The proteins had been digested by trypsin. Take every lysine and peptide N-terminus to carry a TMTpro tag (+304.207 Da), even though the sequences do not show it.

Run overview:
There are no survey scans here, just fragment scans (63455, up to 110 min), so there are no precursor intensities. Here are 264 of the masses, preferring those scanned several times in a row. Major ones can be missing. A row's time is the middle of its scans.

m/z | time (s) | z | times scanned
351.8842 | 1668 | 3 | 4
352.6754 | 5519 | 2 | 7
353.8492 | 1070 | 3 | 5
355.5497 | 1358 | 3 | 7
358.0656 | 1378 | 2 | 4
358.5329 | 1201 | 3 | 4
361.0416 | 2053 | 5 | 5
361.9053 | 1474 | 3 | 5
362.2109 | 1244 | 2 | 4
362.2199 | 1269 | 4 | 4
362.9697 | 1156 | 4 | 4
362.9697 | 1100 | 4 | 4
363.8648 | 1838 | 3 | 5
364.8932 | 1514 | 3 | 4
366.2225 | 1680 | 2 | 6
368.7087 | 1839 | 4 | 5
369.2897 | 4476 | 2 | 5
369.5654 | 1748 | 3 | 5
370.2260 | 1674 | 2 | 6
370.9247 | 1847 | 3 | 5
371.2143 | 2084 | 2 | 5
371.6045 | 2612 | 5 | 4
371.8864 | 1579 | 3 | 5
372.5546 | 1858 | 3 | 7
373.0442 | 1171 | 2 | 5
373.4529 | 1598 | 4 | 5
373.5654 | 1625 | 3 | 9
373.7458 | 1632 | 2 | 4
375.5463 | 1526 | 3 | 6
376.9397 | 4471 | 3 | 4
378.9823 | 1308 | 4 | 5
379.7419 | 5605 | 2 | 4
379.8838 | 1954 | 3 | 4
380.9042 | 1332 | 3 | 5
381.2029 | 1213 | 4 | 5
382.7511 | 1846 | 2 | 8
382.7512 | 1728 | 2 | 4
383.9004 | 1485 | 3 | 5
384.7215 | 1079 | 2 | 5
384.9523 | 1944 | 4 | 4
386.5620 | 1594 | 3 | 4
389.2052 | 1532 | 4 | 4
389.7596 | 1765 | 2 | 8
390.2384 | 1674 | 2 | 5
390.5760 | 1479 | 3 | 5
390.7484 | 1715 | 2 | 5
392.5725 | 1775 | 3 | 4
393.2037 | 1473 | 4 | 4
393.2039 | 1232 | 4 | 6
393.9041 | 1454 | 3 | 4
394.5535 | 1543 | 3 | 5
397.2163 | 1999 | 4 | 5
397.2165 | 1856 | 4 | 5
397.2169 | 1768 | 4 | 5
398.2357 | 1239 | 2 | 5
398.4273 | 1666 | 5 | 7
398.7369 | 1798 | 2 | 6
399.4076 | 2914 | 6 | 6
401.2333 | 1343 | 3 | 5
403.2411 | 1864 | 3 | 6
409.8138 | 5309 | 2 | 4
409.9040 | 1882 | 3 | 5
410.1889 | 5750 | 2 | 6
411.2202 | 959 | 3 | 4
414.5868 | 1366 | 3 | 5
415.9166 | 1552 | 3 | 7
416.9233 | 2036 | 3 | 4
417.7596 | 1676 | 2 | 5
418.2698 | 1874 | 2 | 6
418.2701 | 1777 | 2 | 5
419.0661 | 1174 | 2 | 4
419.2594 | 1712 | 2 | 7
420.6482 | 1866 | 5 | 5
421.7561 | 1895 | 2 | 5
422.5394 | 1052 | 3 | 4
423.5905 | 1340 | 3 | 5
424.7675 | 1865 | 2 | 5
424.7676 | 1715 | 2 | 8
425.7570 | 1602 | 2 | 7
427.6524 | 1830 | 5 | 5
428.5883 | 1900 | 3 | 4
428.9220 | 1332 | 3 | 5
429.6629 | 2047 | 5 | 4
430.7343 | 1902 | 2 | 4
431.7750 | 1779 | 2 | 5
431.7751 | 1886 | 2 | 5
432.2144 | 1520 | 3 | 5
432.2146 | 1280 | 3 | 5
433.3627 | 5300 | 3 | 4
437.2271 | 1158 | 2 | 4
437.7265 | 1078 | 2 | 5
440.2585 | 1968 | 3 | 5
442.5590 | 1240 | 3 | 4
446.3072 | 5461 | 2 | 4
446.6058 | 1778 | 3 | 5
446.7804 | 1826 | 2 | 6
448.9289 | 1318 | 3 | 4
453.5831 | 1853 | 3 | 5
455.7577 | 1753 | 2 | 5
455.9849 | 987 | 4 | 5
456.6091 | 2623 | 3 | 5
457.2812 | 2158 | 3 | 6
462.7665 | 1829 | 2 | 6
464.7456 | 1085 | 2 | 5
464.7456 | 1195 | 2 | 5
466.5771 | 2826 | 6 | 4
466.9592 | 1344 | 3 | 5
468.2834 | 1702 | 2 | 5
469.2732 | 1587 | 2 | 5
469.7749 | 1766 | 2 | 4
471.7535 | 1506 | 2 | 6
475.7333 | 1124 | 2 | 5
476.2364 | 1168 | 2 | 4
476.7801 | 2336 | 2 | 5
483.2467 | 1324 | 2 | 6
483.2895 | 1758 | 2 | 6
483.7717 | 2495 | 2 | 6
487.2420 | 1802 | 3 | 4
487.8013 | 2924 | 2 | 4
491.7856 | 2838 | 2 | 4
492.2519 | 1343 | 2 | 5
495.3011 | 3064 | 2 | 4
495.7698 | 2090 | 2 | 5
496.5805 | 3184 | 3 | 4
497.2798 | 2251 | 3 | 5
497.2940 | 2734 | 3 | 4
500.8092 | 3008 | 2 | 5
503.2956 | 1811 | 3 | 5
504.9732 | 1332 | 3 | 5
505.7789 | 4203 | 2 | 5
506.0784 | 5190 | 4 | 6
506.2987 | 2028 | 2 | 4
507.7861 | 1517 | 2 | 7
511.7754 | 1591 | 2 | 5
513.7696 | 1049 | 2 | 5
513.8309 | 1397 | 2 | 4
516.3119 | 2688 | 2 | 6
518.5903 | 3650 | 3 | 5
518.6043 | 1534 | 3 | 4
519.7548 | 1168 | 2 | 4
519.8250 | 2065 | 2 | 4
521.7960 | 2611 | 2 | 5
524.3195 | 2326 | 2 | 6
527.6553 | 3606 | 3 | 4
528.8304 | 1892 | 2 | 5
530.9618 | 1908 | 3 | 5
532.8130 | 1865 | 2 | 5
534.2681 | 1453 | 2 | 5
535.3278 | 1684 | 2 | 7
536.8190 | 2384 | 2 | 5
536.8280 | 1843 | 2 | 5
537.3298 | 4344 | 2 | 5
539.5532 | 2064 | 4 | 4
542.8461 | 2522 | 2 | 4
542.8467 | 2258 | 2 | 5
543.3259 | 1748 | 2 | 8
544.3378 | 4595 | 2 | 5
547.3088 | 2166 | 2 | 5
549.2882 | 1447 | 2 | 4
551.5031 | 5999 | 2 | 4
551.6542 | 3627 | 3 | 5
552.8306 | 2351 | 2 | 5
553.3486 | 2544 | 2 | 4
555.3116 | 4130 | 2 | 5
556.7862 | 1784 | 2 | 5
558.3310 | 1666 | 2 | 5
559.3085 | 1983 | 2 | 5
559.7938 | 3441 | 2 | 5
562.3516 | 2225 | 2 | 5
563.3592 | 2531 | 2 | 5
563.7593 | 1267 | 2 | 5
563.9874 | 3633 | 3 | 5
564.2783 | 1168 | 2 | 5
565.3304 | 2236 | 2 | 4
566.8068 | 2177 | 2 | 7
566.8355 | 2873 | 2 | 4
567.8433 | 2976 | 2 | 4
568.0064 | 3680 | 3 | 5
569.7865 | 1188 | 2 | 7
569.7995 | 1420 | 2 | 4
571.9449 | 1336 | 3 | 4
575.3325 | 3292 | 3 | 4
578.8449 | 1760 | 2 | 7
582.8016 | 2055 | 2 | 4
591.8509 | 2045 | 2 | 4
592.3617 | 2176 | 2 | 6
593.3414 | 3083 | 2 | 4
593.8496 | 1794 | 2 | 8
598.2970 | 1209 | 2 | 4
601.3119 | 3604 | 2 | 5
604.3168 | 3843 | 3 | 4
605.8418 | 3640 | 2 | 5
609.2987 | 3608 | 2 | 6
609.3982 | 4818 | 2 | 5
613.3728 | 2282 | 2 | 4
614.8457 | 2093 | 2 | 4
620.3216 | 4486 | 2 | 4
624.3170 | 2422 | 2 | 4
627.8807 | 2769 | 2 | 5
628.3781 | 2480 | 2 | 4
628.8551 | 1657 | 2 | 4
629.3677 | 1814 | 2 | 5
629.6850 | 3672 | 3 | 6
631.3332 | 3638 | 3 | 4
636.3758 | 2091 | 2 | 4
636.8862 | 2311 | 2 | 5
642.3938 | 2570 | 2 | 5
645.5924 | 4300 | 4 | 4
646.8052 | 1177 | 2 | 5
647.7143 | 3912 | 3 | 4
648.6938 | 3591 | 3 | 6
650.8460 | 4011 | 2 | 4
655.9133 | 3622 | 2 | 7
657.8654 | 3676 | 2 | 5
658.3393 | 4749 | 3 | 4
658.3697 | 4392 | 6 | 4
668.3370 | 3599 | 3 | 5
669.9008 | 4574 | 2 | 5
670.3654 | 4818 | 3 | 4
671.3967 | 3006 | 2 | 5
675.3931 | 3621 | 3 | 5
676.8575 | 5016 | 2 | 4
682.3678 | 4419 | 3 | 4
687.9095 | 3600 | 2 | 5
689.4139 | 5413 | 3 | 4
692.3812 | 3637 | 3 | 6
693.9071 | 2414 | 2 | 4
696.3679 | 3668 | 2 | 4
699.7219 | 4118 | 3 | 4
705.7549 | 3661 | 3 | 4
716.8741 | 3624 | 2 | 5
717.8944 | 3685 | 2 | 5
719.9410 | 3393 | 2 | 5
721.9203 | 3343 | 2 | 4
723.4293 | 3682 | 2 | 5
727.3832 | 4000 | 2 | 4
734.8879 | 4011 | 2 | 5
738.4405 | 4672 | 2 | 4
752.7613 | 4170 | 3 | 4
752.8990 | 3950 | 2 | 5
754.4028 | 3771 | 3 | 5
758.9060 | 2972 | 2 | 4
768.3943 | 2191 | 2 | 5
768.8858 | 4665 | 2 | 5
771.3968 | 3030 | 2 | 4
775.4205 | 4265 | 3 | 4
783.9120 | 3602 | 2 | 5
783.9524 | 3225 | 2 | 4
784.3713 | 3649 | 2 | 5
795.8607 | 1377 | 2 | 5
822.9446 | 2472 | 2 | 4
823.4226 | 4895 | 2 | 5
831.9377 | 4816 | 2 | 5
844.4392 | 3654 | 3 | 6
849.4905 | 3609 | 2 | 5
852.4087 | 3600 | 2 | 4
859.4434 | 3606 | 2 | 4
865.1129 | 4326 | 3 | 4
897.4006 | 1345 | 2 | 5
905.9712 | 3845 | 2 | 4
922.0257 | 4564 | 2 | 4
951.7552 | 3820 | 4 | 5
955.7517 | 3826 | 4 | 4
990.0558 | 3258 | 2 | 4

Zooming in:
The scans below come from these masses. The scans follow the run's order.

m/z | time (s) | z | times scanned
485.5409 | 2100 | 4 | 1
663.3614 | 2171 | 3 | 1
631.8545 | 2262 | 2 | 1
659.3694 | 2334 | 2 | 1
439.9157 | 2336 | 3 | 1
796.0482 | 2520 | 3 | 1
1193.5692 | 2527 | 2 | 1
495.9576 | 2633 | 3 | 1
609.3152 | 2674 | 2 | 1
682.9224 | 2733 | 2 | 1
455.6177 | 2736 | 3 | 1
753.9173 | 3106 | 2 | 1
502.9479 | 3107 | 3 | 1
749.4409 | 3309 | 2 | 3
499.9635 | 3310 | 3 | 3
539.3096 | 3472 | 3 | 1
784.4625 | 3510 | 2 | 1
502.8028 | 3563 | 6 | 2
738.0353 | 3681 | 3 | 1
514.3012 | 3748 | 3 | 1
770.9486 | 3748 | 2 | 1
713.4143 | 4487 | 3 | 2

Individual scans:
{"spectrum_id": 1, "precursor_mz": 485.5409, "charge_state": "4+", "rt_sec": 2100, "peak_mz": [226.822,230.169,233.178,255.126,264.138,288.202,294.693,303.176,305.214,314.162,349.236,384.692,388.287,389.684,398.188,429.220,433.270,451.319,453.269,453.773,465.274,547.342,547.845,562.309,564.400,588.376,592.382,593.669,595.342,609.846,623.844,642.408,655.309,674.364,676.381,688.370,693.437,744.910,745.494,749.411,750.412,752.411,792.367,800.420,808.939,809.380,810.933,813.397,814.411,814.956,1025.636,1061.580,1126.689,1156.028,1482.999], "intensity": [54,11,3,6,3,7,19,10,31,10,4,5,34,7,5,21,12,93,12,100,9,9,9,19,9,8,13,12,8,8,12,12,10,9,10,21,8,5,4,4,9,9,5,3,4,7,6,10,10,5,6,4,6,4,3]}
Putative peptide: QEVKEEHK
Confidence: leaning
Labelled peaks:
* 451.319 = y1 +K
* 588.376 = y2 +H
* 294.693 = y2(2+)
* 433.270 = b1 +Q
* 562.309 = b2 +E
* 547.342 = b4(2+) +VK
* 676.381 = b6(2+) +EE
* 744.910 = b7(2+) +H
* 305.214 = tag ion
* 547.845 = b4(2+) M+1

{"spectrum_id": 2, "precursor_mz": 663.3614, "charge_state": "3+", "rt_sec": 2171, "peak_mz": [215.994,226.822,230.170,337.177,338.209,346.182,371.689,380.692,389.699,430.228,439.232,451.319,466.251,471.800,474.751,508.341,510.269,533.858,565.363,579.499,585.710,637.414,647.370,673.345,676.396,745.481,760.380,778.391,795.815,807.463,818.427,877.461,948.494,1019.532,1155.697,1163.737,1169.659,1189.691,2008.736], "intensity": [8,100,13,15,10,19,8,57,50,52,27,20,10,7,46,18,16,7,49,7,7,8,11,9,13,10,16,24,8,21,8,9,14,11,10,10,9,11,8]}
Putative peptide: unidentified

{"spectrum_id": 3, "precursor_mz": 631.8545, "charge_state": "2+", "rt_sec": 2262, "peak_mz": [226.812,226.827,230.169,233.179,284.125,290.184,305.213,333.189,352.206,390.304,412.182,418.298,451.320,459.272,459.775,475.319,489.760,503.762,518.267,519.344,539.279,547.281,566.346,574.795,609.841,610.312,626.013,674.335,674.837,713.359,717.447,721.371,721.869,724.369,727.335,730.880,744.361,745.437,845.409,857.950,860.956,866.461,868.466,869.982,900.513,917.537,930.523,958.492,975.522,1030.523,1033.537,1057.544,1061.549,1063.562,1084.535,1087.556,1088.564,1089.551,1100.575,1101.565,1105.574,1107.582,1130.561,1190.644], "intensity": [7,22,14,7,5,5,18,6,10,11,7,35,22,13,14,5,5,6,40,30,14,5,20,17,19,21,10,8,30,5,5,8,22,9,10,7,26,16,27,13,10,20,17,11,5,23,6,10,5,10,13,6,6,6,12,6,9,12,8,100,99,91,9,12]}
Putative peptide: LTPEGQGTR
Confidence: fairly confident
Labelled peaks:
* 333.189 = y3 +GTR
* 518.267 = y5 +GQ
* 744.361 = y7 +PE
* 845.409 = y8 +T
* 418.298 = b1 +L
* 519.344 = b2 +T
* 745.437 = b4 +PE
* 930.523 = b6 +GQ
* 727.335 = y7-NH3
* 390.304 = a1
* 717.447 = a4
* 305.213 = tag ion

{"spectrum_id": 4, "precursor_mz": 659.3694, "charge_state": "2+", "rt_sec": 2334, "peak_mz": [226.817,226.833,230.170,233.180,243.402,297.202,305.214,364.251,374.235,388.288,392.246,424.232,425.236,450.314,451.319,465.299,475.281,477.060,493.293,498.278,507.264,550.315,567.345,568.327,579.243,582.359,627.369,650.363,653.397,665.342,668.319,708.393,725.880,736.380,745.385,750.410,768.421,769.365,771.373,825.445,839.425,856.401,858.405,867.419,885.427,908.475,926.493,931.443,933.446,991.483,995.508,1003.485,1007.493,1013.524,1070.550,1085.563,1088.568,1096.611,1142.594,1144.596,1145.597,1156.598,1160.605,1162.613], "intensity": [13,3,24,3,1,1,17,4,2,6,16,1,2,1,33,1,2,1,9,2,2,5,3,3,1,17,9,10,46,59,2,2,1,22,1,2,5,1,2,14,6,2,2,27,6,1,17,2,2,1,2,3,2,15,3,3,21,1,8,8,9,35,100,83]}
Putative peptide: STGDAMK
Confidence: confident
Labelled peaks:
* 451.319 = y1 +K
* 582.359 = y2 +M
* 653.397 = y3 +A
* 768.421 = y4 +D
* 825.445 = y5 +G
* 926.493 = y6 +T
* 392.246 = b1 +S
* 493.293 = b2 +T
* 550.315 = b3 +G
* 665.342 = b4 +D
* 736.380 = b5 +A
* 867.419 = b6 +M
* 750.410 = y4-H2O
* 908.475 = y6-H2O
* 475.281 = b2-H2O
* 364.251 = a1
* 465.299 = a2
* 839.425 = a6
* 650.363 = prec-H2O(2+)
* 305.214 = tag ion

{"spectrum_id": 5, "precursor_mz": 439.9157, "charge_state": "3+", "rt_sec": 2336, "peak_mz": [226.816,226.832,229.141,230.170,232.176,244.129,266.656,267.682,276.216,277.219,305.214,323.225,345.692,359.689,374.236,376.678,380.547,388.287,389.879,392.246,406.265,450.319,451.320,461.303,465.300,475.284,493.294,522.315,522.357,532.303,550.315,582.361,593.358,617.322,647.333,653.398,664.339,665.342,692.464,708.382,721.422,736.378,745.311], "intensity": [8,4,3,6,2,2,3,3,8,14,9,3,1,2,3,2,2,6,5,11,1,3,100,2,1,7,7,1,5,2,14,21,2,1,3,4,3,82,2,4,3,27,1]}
Same neutral mass as scan 4, in a different charge state and at about the same time. The peaks in common include that scan's b1, b2, b3, b4, b5, y1, y2 and y3.
Putative peptide: STGDAMK
Confidence: confident
Labelled peaks:
* 451.320 = y1 +K
* 582.361 = y2 +M
* 653.398 = y3 +A
* 392.246 = b1 +S
* 493.294 = b2 +T
* 550.315 = b3 +G
* 665.342 = b4 +D
* 736.378 = b5 +A
* 475.284 = b2-H2O
* 532.303 = b3-H2O
* 647.333 = b4-H2O
* 465.300 = a2
* 522.315 = a3
* 708.382 = a5
* 305.214 = tag ion

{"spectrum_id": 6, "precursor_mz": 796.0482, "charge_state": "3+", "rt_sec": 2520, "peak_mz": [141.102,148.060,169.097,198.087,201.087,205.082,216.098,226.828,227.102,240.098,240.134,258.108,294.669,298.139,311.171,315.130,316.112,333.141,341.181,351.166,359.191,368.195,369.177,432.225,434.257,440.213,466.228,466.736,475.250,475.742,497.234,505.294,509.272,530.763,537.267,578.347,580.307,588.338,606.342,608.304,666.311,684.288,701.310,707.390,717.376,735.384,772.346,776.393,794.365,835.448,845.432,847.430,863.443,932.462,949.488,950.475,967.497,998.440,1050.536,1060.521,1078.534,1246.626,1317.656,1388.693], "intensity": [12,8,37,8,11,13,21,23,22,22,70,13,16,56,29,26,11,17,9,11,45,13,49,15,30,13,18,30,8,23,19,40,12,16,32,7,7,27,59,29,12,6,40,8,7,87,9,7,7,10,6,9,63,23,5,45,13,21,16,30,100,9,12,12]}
Putative peptide: EATEQSQPAAAPEAPAAEQGE
Confidence: confident
Labelled peaks:
* 148.060 = y1 +E
* 205.082 = y2 +G
* 333.141 = y3 +Q
* 701.310 = y7
* 772.346 = y8 +A
* 998.440 = y10 +PE
* 434.257 = b1 +E
* 505.294 = b2 +A
* 606.342 = b3 +T
* 735.384 = b4 +E
* 863.443 = b5 +Q
* 950.475 = b6 +S
* 1078.534 = b7 +Q
* 1246.626 = b9 +PA
* 1317.656 = b10 +A
* 1388.693 = b11 +A
* 315.130 = y3-H2O
* 316.112 = y3-NH3
* 684.288 = y7-NH3
* 717.376 = b4-H2O
* 845.432 = b5-H2O
* 932.462 = b6-H2O
* 1060.521 = b7-H2O
* 578.347 = a3
* 707.390 = a4
* 835.448 = a5
* 1050.536 = a7
* 141.102 = int PA-CO
* 169.097 = int PA
* 198.087 = int QS-H2O
* 201.087 = int EA
* 216.098 = int QS
* 227.102 = int PE
* 240.098 = int EQ-H2O
* 240.134 = int PAA
* 258.108 = int EQ
* 298.139 = int APE
* 311.171 = int PAAA
* 368.195 = int QPAA
* 369.177 = int AAPE
* 466.228 = int PEAPA
* 497.234 = int PAAEQ
* 537.267 = int PAAAPE

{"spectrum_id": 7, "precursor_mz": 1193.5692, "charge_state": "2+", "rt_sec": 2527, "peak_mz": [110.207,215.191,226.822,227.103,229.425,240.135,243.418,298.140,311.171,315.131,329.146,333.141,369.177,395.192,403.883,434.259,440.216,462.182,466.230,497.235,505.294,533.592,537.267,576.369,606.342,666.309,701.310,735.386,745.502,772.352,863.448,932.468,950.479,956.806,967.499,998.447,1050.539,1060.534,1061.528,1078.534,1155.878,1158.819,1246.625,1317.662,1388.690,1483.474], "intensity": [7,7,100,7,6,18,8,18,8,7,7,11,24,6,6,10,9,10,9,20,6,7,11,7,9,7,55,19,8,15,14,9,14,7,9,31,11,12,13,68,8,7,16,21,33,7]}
Same neutral mass as scan 6, at another charge and at about the same time. Recurring here: scan 6's b7, b9, b10, b11, y3, y7, y8 and y10.
Putative peptide: EATEQSQPAAAPEAPAAEQGE
Confidence: confident
Labelled peaks:
* 333.141 = y3 +QGE
* 462.182 = y4 +E
* 701.310 = y7 +PAA
* 772.352 = y8 +A
* 998.447 = y10 +PE
* 434.259 = b1 +E
* 505.294 = b2 +A
* 606.342 = b3 +T
* 735.386 = b4 +E
* 863.448 = b5 +Q
* 950.479 = b6 +S
* 1078.534 = b7 +Q
* 1246.625 = b9 +PA
* 1317.662 = b10 +A
* 1388.690 = b11 +A
* 315.131 = y3-H2O
* 932.468 = b6-H2O
* 1060.534 = b7-H2O
* 1050.539 = a7
* 227.103 = int PE
* 240.135 = int PAA
* 298.140 = int APE
* 311.171 = int PAAA
* 329.146 = int AEQ
* 369.177 = int AAPE
* 395.192 = int PEAP
* 466.230 = int PEAPA
* 497.235 = int PAAEQ
* 537.267 = int PAAAPE
* 1061.528 = b7-H2O M+1

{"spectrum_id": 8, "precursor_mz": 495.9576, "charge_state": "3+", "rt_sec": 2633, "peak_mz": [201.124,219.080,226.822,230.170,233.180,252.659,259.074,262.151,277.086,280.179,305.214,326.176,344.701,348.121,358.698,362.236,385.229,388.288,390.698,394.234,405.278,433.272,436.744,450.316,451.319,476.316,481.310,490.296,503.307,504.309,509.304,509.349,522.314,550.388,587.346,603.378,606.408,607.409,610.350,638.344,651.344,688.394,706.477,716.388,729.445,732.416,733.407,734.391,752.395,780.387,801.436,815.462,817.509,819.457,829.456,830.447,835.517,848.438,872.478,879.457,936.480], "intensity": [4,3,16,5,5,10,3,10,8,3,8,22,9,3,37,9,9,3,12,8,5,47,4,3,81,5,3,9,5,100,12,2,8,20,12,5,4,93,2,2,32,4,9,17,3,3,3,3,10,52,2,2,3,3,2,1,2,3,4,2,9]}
Putative peptide: QAM[+15.9949]EVGVK
Confidence: confident
Labelled peaks:
* 451.319 = y1 +K
* 550.388 = y2 +V
* 607.409 = y3 +G
* 706.477 = y4 +V
* 835.517 = y5 +E
* 433.272 = b1 +Q
* 504.309 = b2 +A
* 651.344 = b3 +M[+15.9949]
* 780.387 = b4 +E
* 879.457 = b5 +V
* 936.480 = b6 +G
* 817.509 = y5-H2O
* 587.346 = b3-CH4SO
* 716.388 = b4-CH4SO
* 815.462 = b5-CH4SO
* 872.478 = b6-CH4SO
* 405.278 = a1
* 476.316 = a2
* 752.395 = a4
* 219.080 = int AM[+15.9949]
* 259.074 = int M[+15.9949]E-H2O
* 277.086 = int M[+15.9949]E
* 348.121 = int AM[+15.9949]E
* 305.214 = tag ion

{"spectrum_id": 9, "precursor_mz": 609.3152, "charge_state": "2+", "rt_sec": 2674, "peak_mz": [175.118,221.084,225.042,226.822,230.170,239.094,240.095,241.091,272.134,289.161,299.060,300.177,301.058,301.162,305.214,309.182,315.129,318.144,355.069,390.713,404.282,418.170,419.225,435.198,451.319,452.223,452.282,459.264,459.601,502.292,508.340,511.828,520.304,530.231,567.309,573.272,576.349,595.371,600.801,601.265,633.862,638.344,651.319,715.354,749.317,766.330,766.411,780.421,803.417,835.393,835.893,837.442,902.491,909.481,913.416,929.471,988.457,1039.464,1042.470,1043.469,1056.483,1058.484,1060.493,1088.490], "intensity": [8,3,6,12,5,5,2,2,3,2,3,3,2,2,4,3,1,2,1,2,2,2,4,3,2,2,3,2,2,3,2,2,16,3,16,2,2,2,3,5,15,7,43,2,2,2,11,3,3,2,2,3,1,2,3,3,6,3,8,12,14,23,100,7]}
Putative peptide: FDAQYNR
Confidence: confident
Labelled peaks:
* 175.118 = y1 +R
* 289.161 = y2 +N
* 452.223 = y3 +Y
* 651.319 = y5 +AQ
* 452.282 = b1 +F
* 567.309 = b2 +D
* 638.344 = b3 +A
* 766.411 = b4 +Q
* 929.471 = b5 +Y
* 272.134 = y2-NH3
* 435.198 = y3-NH3
* 749.317 = y6-NH3
* 600.801 = prec-NH3(2+)
* 315.129 = int DAQ
* 305.214 = tag ion

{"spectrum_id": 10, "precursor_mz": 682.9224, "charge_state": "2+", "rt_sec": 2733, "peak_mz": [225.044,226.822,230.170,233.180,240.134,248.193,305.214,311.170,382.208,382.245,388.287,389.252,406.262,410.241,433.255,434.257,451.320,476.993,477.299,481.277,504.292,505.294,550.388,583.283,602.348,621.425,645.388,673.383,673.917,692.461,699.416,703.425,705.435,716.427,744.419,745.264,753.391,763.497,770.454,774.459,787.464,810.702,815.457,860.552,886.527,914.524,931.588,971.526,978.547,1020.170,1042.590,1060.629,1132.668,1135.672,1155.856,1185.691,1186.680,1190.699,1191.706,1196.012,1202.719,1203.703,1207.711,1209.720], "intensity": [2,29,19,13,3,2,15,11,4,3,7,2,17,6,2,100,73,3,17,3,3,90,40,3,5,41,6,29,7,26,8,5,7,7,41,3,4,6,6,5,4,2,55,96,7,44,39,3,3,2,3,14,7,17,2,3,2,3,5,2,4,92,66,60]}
Putative peptide: EAPAAAVK
Confidence: confident
Labelled peaks:
* 451.320 = y1 +K
* 550.388 = y2 +V
* 621.425 = y3 +A
* 692.461 = y4 +A
* 763.497 = y5 +A
* 860.552 = y6 +P
* 931.588 = y7 +A
* 434.257 = b1 +E
* 505.294 = b2 +A
* 602.348 = b3 +P
* 673.383 = b4 +A
* 744.419 = b5 +A
* 815.457 = b6 +A
* 914.524 = b7 +V
* 406.262 = a1
* 477.299 = a2
* 645.388 = a4
* 716.427 = a5
* 787.464 = a6
* 886.527 = a7
* 673.917 = prec-H2O(2+)
* 240.134 = int APA
* 311.170 = int APAA
* 410.241 = int PAAAV
* 305.214 = tag ion

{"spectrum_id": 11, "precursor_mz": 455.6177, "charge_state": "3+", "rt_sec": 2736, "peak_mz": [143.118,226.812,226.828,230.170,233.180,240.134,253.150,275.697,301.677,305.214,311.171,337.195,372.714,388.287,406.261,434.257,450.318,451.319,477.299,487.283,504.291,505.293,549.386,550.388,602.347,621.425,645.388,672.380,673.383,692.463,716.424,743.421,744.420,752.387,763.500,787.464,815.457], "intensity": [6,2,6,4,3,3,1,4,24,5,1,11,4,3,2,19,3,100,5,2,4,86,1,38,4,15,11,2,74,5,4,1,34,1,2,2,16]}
Same neutral mass as scan 10, at another charge and at about the same time. The peaks in common include that scan's b4, b5, b6, y1, y2, y3, y4 and y5.
Putative peptide: EAPAAAVK
Confidence: confident
Labelled peaks:
* 451.319 = y1 +K
* 550.388 = y2 +V
* 275.697 = y2(2+)
* 621.425 = y3 +A
* 692.463 = y4 +A
* 763.500 = y5 +A
* 434.257 = b1 +E
* 505.293 = b2 +A
* 602.347 = b3 +P
* 673.383 = b4 +A
* 744.420 = b5 +A
* 815.457 = b6 +A
* 487.283 = b2-H2O
* 406.261 = a1
* 477.299 = a2
* 645.388 = a4
* 716.424 = a5
* 787.464 = a6
* 240.134 = int APA
* 311.171 = int APAA
* 305.214 = tag ion

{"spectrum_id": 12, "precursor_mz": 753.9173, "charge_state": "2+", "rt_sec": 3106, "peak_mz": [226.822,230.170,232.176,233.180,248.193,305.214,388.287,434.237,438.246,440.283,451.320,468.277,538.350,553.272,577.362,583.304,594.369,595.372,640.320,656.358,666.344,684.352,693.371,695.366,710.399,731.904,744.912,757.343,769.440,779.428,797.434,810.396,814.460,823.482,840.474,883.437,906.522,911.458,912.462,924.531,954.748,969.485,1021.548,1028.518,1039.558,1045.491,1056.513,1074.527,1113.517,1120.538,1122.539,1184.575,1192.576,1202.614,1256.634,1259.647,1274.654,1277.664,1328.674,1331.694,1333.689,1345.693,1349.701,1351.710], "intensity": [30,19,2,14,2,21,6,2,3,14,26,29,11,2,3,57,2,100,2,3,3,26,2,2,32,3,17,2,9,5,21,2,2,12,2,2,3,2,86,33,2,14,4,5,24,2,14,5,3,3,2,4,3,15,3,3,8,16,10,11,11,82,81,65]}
Putative peptide: YDTLDGSK
Confidence: confident
Labelled peaks:
* 451.320 = y1 +K
* 538.350 = y2 +S
* 595.372 = y3 +G
* 710.399 = y4 +D
* 823.482 = y5 +L
* 924.531 = y6 +T
* 1039.558 = y7 +D
* 468.277 = b1 +Y
* 583.304 = b2 +D
* 684.352 = b3 +T
* 797.434 = b4 +L
* 912.462 = b5 +D
* 969.485 = b6 +G
* 1056.513 = b7 +S
* 577.362 = y3-H2O
* 693.371 = y4-NH3
* 906.522 = y6-H2O
* 1021.548 = y7-H2O
* 666.344 = b3-H2O
* 779.428 = b4-H2O
* 440.283 = a1
* 656.358 = a3
* 769.440 = a4
* 1028.518 = a7
* 744.912 = prec-H2O(2+)
* 305.214 = tag ion

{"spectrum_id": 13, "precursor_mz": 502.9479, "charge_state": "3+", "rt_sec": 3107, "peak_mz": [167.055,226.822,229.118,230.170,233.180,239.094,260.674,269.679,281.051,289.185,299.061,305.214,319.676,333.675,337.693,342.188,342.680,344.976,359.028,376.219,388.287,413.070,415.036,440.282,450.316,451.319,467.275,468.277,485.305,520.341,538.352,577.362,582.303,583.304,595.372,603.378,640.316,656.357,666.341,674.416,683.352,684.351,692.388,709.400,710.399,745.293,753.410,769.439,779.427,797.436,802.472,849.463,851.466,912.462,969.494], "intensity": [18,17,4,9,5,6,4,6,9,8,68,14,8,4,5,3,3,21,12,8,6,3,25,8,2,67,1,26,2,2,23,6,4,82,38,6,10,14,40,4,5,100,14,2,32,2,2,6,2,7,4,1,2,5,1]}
Same neutral mass as scan 12, in a different charge state and at about the same time. The peaks in common include that scan's b2, b3, b4, b5, y1, y2, y3 and y4.
Putative peptide: YDTLDGSK
Confidence: confident
Labelled peaks:
* 451.319 = y1 +K
* 538.352 = y2 +S
* 269.679 = y2(2+)
* 595.372 = y3 +G
* 710.399 = y4 +D
* 468.277 = b1 +Y
* 583.304 = b2 +D
* 684.351 = b3 +T
* 797.436 = b4 +L
* 912.462 = b5 +D
* 520.341 = y2-H2O
* 260.674 = y2-H2O(2+)
* 577.362 = y3-H2O
* 289.185 = y3-H2O(2+)
* 692.388 = y4-H2O
* 666.341 = b3-H2O
* 779.427 = b4-H2O
* 440.282 = a1
* 656.357 = a3
* 769.439 = a4
* 229.118 = int LD
* 305.214 = tag ion

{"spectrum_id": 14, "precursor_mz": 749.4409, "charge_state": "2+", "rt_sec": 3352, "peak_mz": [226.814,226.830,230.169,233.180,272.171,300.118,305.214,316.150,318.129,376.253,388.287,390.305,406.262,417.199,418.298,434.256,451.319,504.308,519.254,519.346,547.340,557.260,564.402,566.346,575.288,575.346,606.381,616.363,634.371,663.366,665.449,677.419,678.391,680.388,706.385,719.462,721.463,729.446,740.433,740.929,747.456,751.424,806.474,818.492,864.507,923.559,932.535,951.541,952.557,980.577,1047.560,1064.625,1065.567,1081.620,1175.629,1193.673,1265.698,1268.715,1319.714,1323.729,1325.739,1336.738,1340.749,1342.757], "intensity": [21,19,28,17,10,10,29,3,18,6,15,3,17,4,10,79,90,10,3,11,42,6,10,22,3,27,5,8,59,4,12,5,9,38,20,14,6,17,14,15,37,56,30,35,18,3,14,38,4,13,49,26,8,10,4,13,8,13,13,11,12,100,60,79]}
Putative peptide: EISIANDK
Confidence: confident
Labelled peaks:
* 451.319 = y1 +K
* 566.346 = y2 +D
* 680.388 = y3 +N
* 751.424 = y4 +A
* 864.507 = y5 +I
* 951.541 = y6 +S
* 1064.625 = y7 +I
* 434.256 = b1 +E
* 547.340 = b2 +I
* 634.371 = b3 +S
* 747.456 = b4 +I
* 818.492 = b5 +A
* 932.535 = b6 +N
* 1047.560 = b7 +D
* 663.366 = y3-NH3
* 616.363 = b3-H2O
* 729.446 = b4-H2O
* 406.262 = a1
* 519.346 = a2
* 606.381 = a3
* 719.462 = a4
* 740.433 = prec-H2O(2+)
* 740.929 = prec-NH3(2+)
* 305.214 = tag ion

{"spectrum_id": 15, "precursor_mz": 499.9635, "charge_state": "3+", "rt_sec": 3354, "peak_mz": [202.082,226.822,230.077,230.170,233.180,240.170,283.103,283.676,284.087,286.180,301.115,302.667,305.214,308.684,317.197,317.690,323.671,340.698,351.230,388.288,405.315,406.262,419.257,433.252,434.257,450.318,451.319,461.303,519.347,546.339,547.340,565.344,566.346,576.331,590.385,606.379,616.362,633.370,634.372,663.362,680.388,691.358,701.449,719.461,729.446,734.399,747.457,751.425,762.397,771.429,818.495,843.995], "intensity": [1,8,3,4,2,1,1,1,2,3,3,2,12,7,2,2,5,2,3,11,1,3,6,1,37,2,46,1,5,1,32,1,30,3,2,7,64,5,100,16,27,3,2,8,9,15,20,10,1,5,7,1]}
Same neutral mass as scan 14, at another charge and at about the same time. Recurring here: that scan's b2, b3, b4, b5, y1, y2, y3 and y4.
Putative peptide: EISIANDK
Confidence: confident
Labelled peaks:
* 451.319 = y1 +K
* 566.346 = y2 +D
* 283.676 = y2(2+)
* 680.388 = y3 +N
* 340.698 = y3(2+)
* 751.425 = y4 +A
* 434.257 = b1 +E
* 547.340 = b2 +I
* 634.372 = b3 +S
* 747.457 = b4 +I
* 818.495 = b5 +A
* 663.362 = y3-NH3
* 734.399 = y4-NH3
* 616.362 = b3-H2O
* 729.446 = b4-H2O
* 406.262 = a1
* 519.347 = a2
* 606.379 = a3
* 719.461 = a4
* 202.082 = int ND-CO
* 230.077 = int ND
* 301.115 = int AND
* 305.214 = tag ion

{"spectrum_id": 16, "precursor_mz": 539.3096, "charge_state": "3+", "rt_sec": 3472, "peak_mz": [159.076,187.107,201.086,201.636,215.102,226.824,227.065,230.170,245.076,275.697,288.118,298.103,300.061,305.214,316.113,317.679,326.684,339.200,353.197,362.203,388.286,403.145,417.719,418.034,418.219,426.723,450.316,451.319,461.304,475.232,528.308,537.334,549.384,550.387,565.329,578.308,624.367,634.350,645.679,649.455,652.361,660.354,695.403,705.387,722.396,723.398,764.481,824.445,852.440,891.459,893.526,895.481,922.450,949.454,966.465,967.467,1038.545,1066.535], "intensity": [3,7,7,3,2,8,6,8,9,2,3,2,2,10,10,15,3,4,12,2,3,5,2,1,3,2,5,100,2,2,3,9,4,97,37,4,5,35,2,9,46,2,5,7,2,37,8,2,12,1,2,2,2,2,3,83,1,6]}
Putative peptide: PYSAEDVVK
Confidence: confident
Labelled peaks:
* 451.319 = y1 +K
* 550.387 = y2 +V
* 275.697 = y2(2+)
* 649.455 = y3 +V
* 764.481 = y4 +D
* 893.526 = y5 +E
* 565.329 = b2 +PY
* 652.361 = b3 +S
* 723.398 = b4 +A
* 852.440 = b5 +E
* 967.467 = b6 +D
* 1066.535 = b7 +V
* 634.350 = b3-H2O
* 705.387 = b4-H2O
* 949.454 = b6-H2O
* 537.334 = a2
* 624.367 = a3
* 695.403 = a4
* 824.445 = a5
* 1038.545 = a7
* 159.076 = int SA
* 187.107 = int DV-CO
* 201.086 = int AE
* 215.102 = int DV
* 227.065 = int ED-H2O
* 245.076 = int ED
* 288.118 = int SAE
* 298.103 = int AED-H2O
* 316.113 = int AED
* 403.145 = int SAED
* 305.214 = tag ion

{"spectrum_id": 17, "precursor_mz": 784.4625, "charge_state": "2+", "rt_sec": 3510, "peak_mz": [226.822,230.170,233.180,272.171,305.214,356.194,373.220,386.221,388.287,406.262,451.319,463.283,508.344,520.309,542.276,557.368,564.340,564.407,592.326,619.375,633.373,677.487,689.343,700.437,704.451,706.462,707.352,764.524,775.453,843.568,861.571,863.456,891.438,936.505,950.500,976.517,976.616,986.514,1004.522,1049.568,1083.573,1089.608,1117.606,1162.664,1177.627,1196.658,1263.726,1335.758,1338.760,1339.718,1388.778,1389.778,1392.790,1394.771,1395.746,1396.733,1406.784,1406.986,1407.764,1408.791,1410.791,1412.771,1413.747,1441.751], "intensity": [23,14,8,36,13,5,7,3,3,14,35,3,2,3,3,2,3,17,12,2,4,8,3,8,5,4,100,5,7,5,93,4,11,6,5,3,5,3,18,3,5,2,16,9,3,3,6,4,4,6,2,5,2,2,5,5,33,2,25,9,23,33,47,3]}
Putative peptide: TGEDPSLLK
Confidence: confident
Labelled peaks:
* 451.319 = y1 +K
* 564.407 = y2 +L
* 677.487 = y3 +L
* 764.524 = y4 +S
* 861.571 = y5 +P
* 1162.664 = y8 +GED
* 406.262 = b1 +T
* 463.283 = b2 +G
* 592.326 = b3 +E
* 707.352 = b4 +D
* 891.438 = b6 +PS
* 1004.522 = b7 +L
* 1117.606 = b8 +L
* 843.568 = y5-H2O
* 689.343 = b4-H2O
* 986.514 = b7-H2O
* 1089.608 = a8
* 775.453 = prec-H2O(2+)
* 305.214 = tag ion
Further peaks fit a co-eluting peptide: SQVSTEFIPTR/2 at m/z 784.93, with y3 373.220, b2 520.309, b3 619.375, y5 633.373, y7 863.456, y8 950.500, y9 1049.568, y10 1177.627

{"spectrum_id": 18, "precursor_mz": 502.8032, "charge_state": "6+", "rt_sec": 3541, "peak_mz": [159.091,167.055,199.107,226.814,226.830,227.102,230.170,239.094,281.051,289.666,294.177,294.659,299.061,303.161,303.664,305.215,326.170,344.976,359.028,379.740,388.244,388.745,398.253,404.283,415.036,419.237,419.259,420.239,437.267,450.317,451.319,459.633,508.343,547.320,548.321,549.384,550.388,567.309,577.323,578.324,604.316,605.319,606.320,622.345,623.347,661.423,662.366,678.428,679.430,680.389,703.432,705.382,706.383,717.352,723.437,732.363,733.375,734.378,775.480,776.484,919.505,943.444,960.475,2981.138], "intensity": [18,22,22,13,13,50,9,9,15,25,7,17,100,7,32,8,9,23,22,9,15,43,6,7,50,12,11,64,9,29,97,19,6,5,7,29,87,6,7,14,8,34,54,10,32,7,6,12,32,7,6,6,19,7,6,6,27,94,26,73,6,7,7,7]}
Putative peptide: no confident match

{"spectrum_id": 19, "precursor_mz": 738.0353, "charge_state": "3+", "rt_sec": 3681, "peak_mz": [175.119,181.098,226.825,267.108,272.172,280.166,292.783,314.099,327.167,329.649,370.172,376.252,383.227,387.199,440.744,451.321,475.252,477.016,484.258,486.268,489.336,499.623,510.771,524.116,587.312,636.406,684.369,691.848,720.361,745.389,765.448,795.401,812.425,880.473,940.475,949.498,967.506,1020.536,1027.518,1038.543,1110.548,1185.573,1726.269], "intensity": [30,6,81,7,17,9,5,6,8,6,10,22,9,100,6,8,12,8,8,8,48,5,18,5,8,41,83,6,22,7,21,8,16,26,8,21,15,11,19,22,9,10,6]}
Putative peptide: ALFEDSAM[+15.9949]SQQPTVPDR
Confidence: confident
Labelled peaks:
* 175.119 = y1 +R
* 387.199 = y3 +PD
* 486.268 = y4 +V
* 587.312 = y5 +T
* 684.369 = y6 +P
* 812.425 = y7 +Q
* 1027.518 = y9 +SQ
* 376.252 = b1 +A
* 489.336 = b2 +L
* 636.406 = b3 +F
* 765.448 = b4 +E
* 880.473 = b5 +D
* 967.506 = b6 +S
* 1038.543 = b7 +A
* 1185.573 = b8 +M[+15.9949]
* 370.172 = y3-NH3
* 795.401 = y7-NH3
* 1110.548 = y10-CH4SO
* 949.498 = b6-H2O
* 1020.536 = b7-H2O
* 327.167 = int QPT

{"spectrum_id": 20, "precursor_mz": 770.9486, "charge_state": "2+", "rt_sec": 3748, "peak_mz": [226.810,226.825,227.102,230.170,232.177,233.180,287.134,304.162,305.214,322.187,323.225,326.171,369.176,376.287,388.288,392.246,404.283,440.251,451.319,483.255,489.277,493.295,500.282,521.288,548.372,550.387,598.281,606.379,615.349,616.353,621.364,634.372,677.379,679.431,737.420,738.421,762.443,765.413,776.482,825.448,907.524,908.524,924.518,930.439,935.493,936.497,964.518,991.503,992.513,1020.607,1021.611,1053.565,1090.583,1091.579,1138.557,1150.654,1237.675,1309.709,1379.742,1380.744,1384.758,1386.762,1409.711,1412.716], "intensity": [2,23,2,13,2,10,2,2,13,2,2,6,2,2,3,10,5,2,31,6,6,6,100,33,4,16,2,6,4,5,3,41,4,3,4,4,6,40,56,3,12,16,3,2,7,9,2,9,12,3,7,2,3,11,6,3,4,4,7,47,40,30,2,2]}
Putative peptide: SEIMPEVK
Confidence: confident
Labelled peaks:
* 451.319 = y1 +K
* 550.387 = y2 +V
* 679.431 = y3 +E
* 776.482 = y4 +P
* 907.524 = y5 +M
* 1020.607 = y6 +I
* 392.246 = b1 +S
* 521.288 = b2 +E
* 634.372 = b3 +I
* 765.413 = b4 +M
* 991.503 = b6 +PE
* 1090.583 = b7 +V
* 493.295 = a2
* 606.379 = a3
* 737.420 = a4
* 326.171 = int PEV
* 305.214 = tag ion

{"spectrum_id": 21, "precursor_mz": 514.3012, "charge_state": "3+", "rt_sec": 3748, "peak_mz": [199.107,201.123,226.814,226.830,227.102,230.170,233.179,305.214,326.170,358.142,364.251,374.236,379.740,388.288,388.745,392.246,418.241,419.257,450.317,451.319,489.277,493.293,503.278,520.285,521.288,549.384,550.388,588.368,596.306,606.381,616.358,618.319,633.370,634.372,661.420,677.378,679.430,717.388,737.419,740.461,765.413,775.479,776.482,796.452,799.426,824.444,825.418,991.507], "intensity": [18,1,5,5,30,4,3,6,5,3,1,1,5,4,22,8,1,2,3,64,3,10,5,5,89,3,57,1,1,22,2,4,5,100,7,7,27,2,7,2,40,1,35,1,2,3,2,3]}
The same neutral mass as scan 20, in a different charge state and at about the same time. Shared peaks include scan 20's b2, b3, b4, b6, y1, y2, y3 and y4.
Putative peptide: SEIMPEVK
Confidence: confident
Labelled peaks:
* 451.319 = y1 +K
* 550.388 = y2 +V
* 679.430 = y3 +E
* 776.482 = y4 +P
* 388.745 = y4(2+)
* 392.246 = b1 +S
* 521.288 = b2 +E
* 634.372 = b3 +I
* 765.413 = b4 +M
* 991.507 = b6 +PE
* 661.420 = y3-H2O
* 379.740 = y4-H2O(2+)
* 503.278 = b2-H2O
* 616.358 = b3-H2O
* 364.251 = a1
* 493.293 = a2
* 606.381 = a3
* 737.419 = a4
* 199.107 = int PE-CO
* 227.102 = int PE
* 326.170 = int PEV
* 358.142 = int MPE
* 305.214 = tag ion

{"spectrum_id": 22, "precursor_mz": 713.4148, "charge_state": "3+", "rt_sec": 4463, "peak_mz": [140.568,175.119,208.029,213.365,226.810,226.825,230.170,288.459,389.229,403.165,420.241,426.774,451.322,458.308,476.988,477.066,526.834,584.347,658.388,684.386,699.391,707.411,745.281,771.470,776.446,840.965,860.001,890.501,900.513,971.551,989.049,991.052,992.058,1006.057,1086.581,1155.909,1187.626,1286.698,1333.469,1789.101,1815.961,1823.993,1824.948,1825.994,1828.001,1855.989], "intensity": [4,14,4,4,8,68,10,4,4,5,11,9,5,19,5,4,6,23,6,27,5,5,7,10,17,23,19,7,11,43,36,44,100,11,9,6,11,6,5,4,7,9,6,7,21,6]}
Putative peptide: N[+0.9840]KVTDAEIAEVLAR
Confidence: confident
Labelled peaks:
* 175.119 = y1 +R
* 458.308 = y4 +VLA
* 658.388 = y6 +AE
* 771.470 = y7 +I
* 900.513 = y8 +E
* 971.551 = y9 +A
* 1086.581 = y10 +D
* 1187.626 = y11 +T
* 1286.698 = y12 +V
* 860.001 = y13(2+) +K
* 420.241 = b1 +N[+0.9840]
* 426.774 = b2(2+) +K
* 526.834 = b4(2+) +VT
* 584.347 = b5(2+) +D
* 684.386 = b7(2+) +AE
* 776.446 = b9(2+) +IA
* 840.965 = b10(2+) +E
* 890.501 = b11(2+) +V
* 707.411 = prec-H2O(3+)

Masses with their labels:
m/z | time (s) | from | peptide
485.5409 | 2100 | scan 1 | QEVKEEHK (uncertain)
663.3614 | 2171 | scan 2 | unlabelled
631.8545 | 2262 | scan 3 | LTPEGQGTR
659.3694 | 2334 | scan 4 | STGDAMK
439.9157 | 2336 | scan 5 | STGDAMK
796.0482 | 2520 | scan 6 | EATEQSQPAAAPEAPAAEQGE
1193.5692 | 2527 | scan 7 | EATEQSQPAAAPEAPAAEQGE
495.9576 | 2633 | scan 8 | QAM[+15.9949]EVGVK
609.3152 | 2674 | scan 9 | FDAQYNR
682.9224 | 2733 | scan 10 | EAPAAAVK
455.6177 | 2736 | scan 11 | EAPAAAVK
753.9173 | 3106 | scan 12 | YDTLDGSK
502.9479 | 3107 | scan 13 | YDTLDGSK
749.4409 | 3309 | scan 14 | EISIANDK
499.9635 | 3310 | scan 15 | EISIANDK
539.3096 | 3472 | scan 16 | PYSAEDVVK
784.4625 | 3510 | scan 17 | TGEDPSLLK
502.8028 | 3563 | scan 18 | unlabelled
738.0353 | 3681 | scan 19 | ALFEDSAM[+15.9949]SQQPTVPDR
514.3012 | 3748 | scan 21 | SEIMPEVK
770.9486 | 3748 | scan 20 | SEIMPEVK
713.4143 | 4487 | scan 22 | N[+0.9840]KVTDAEIAEVLAR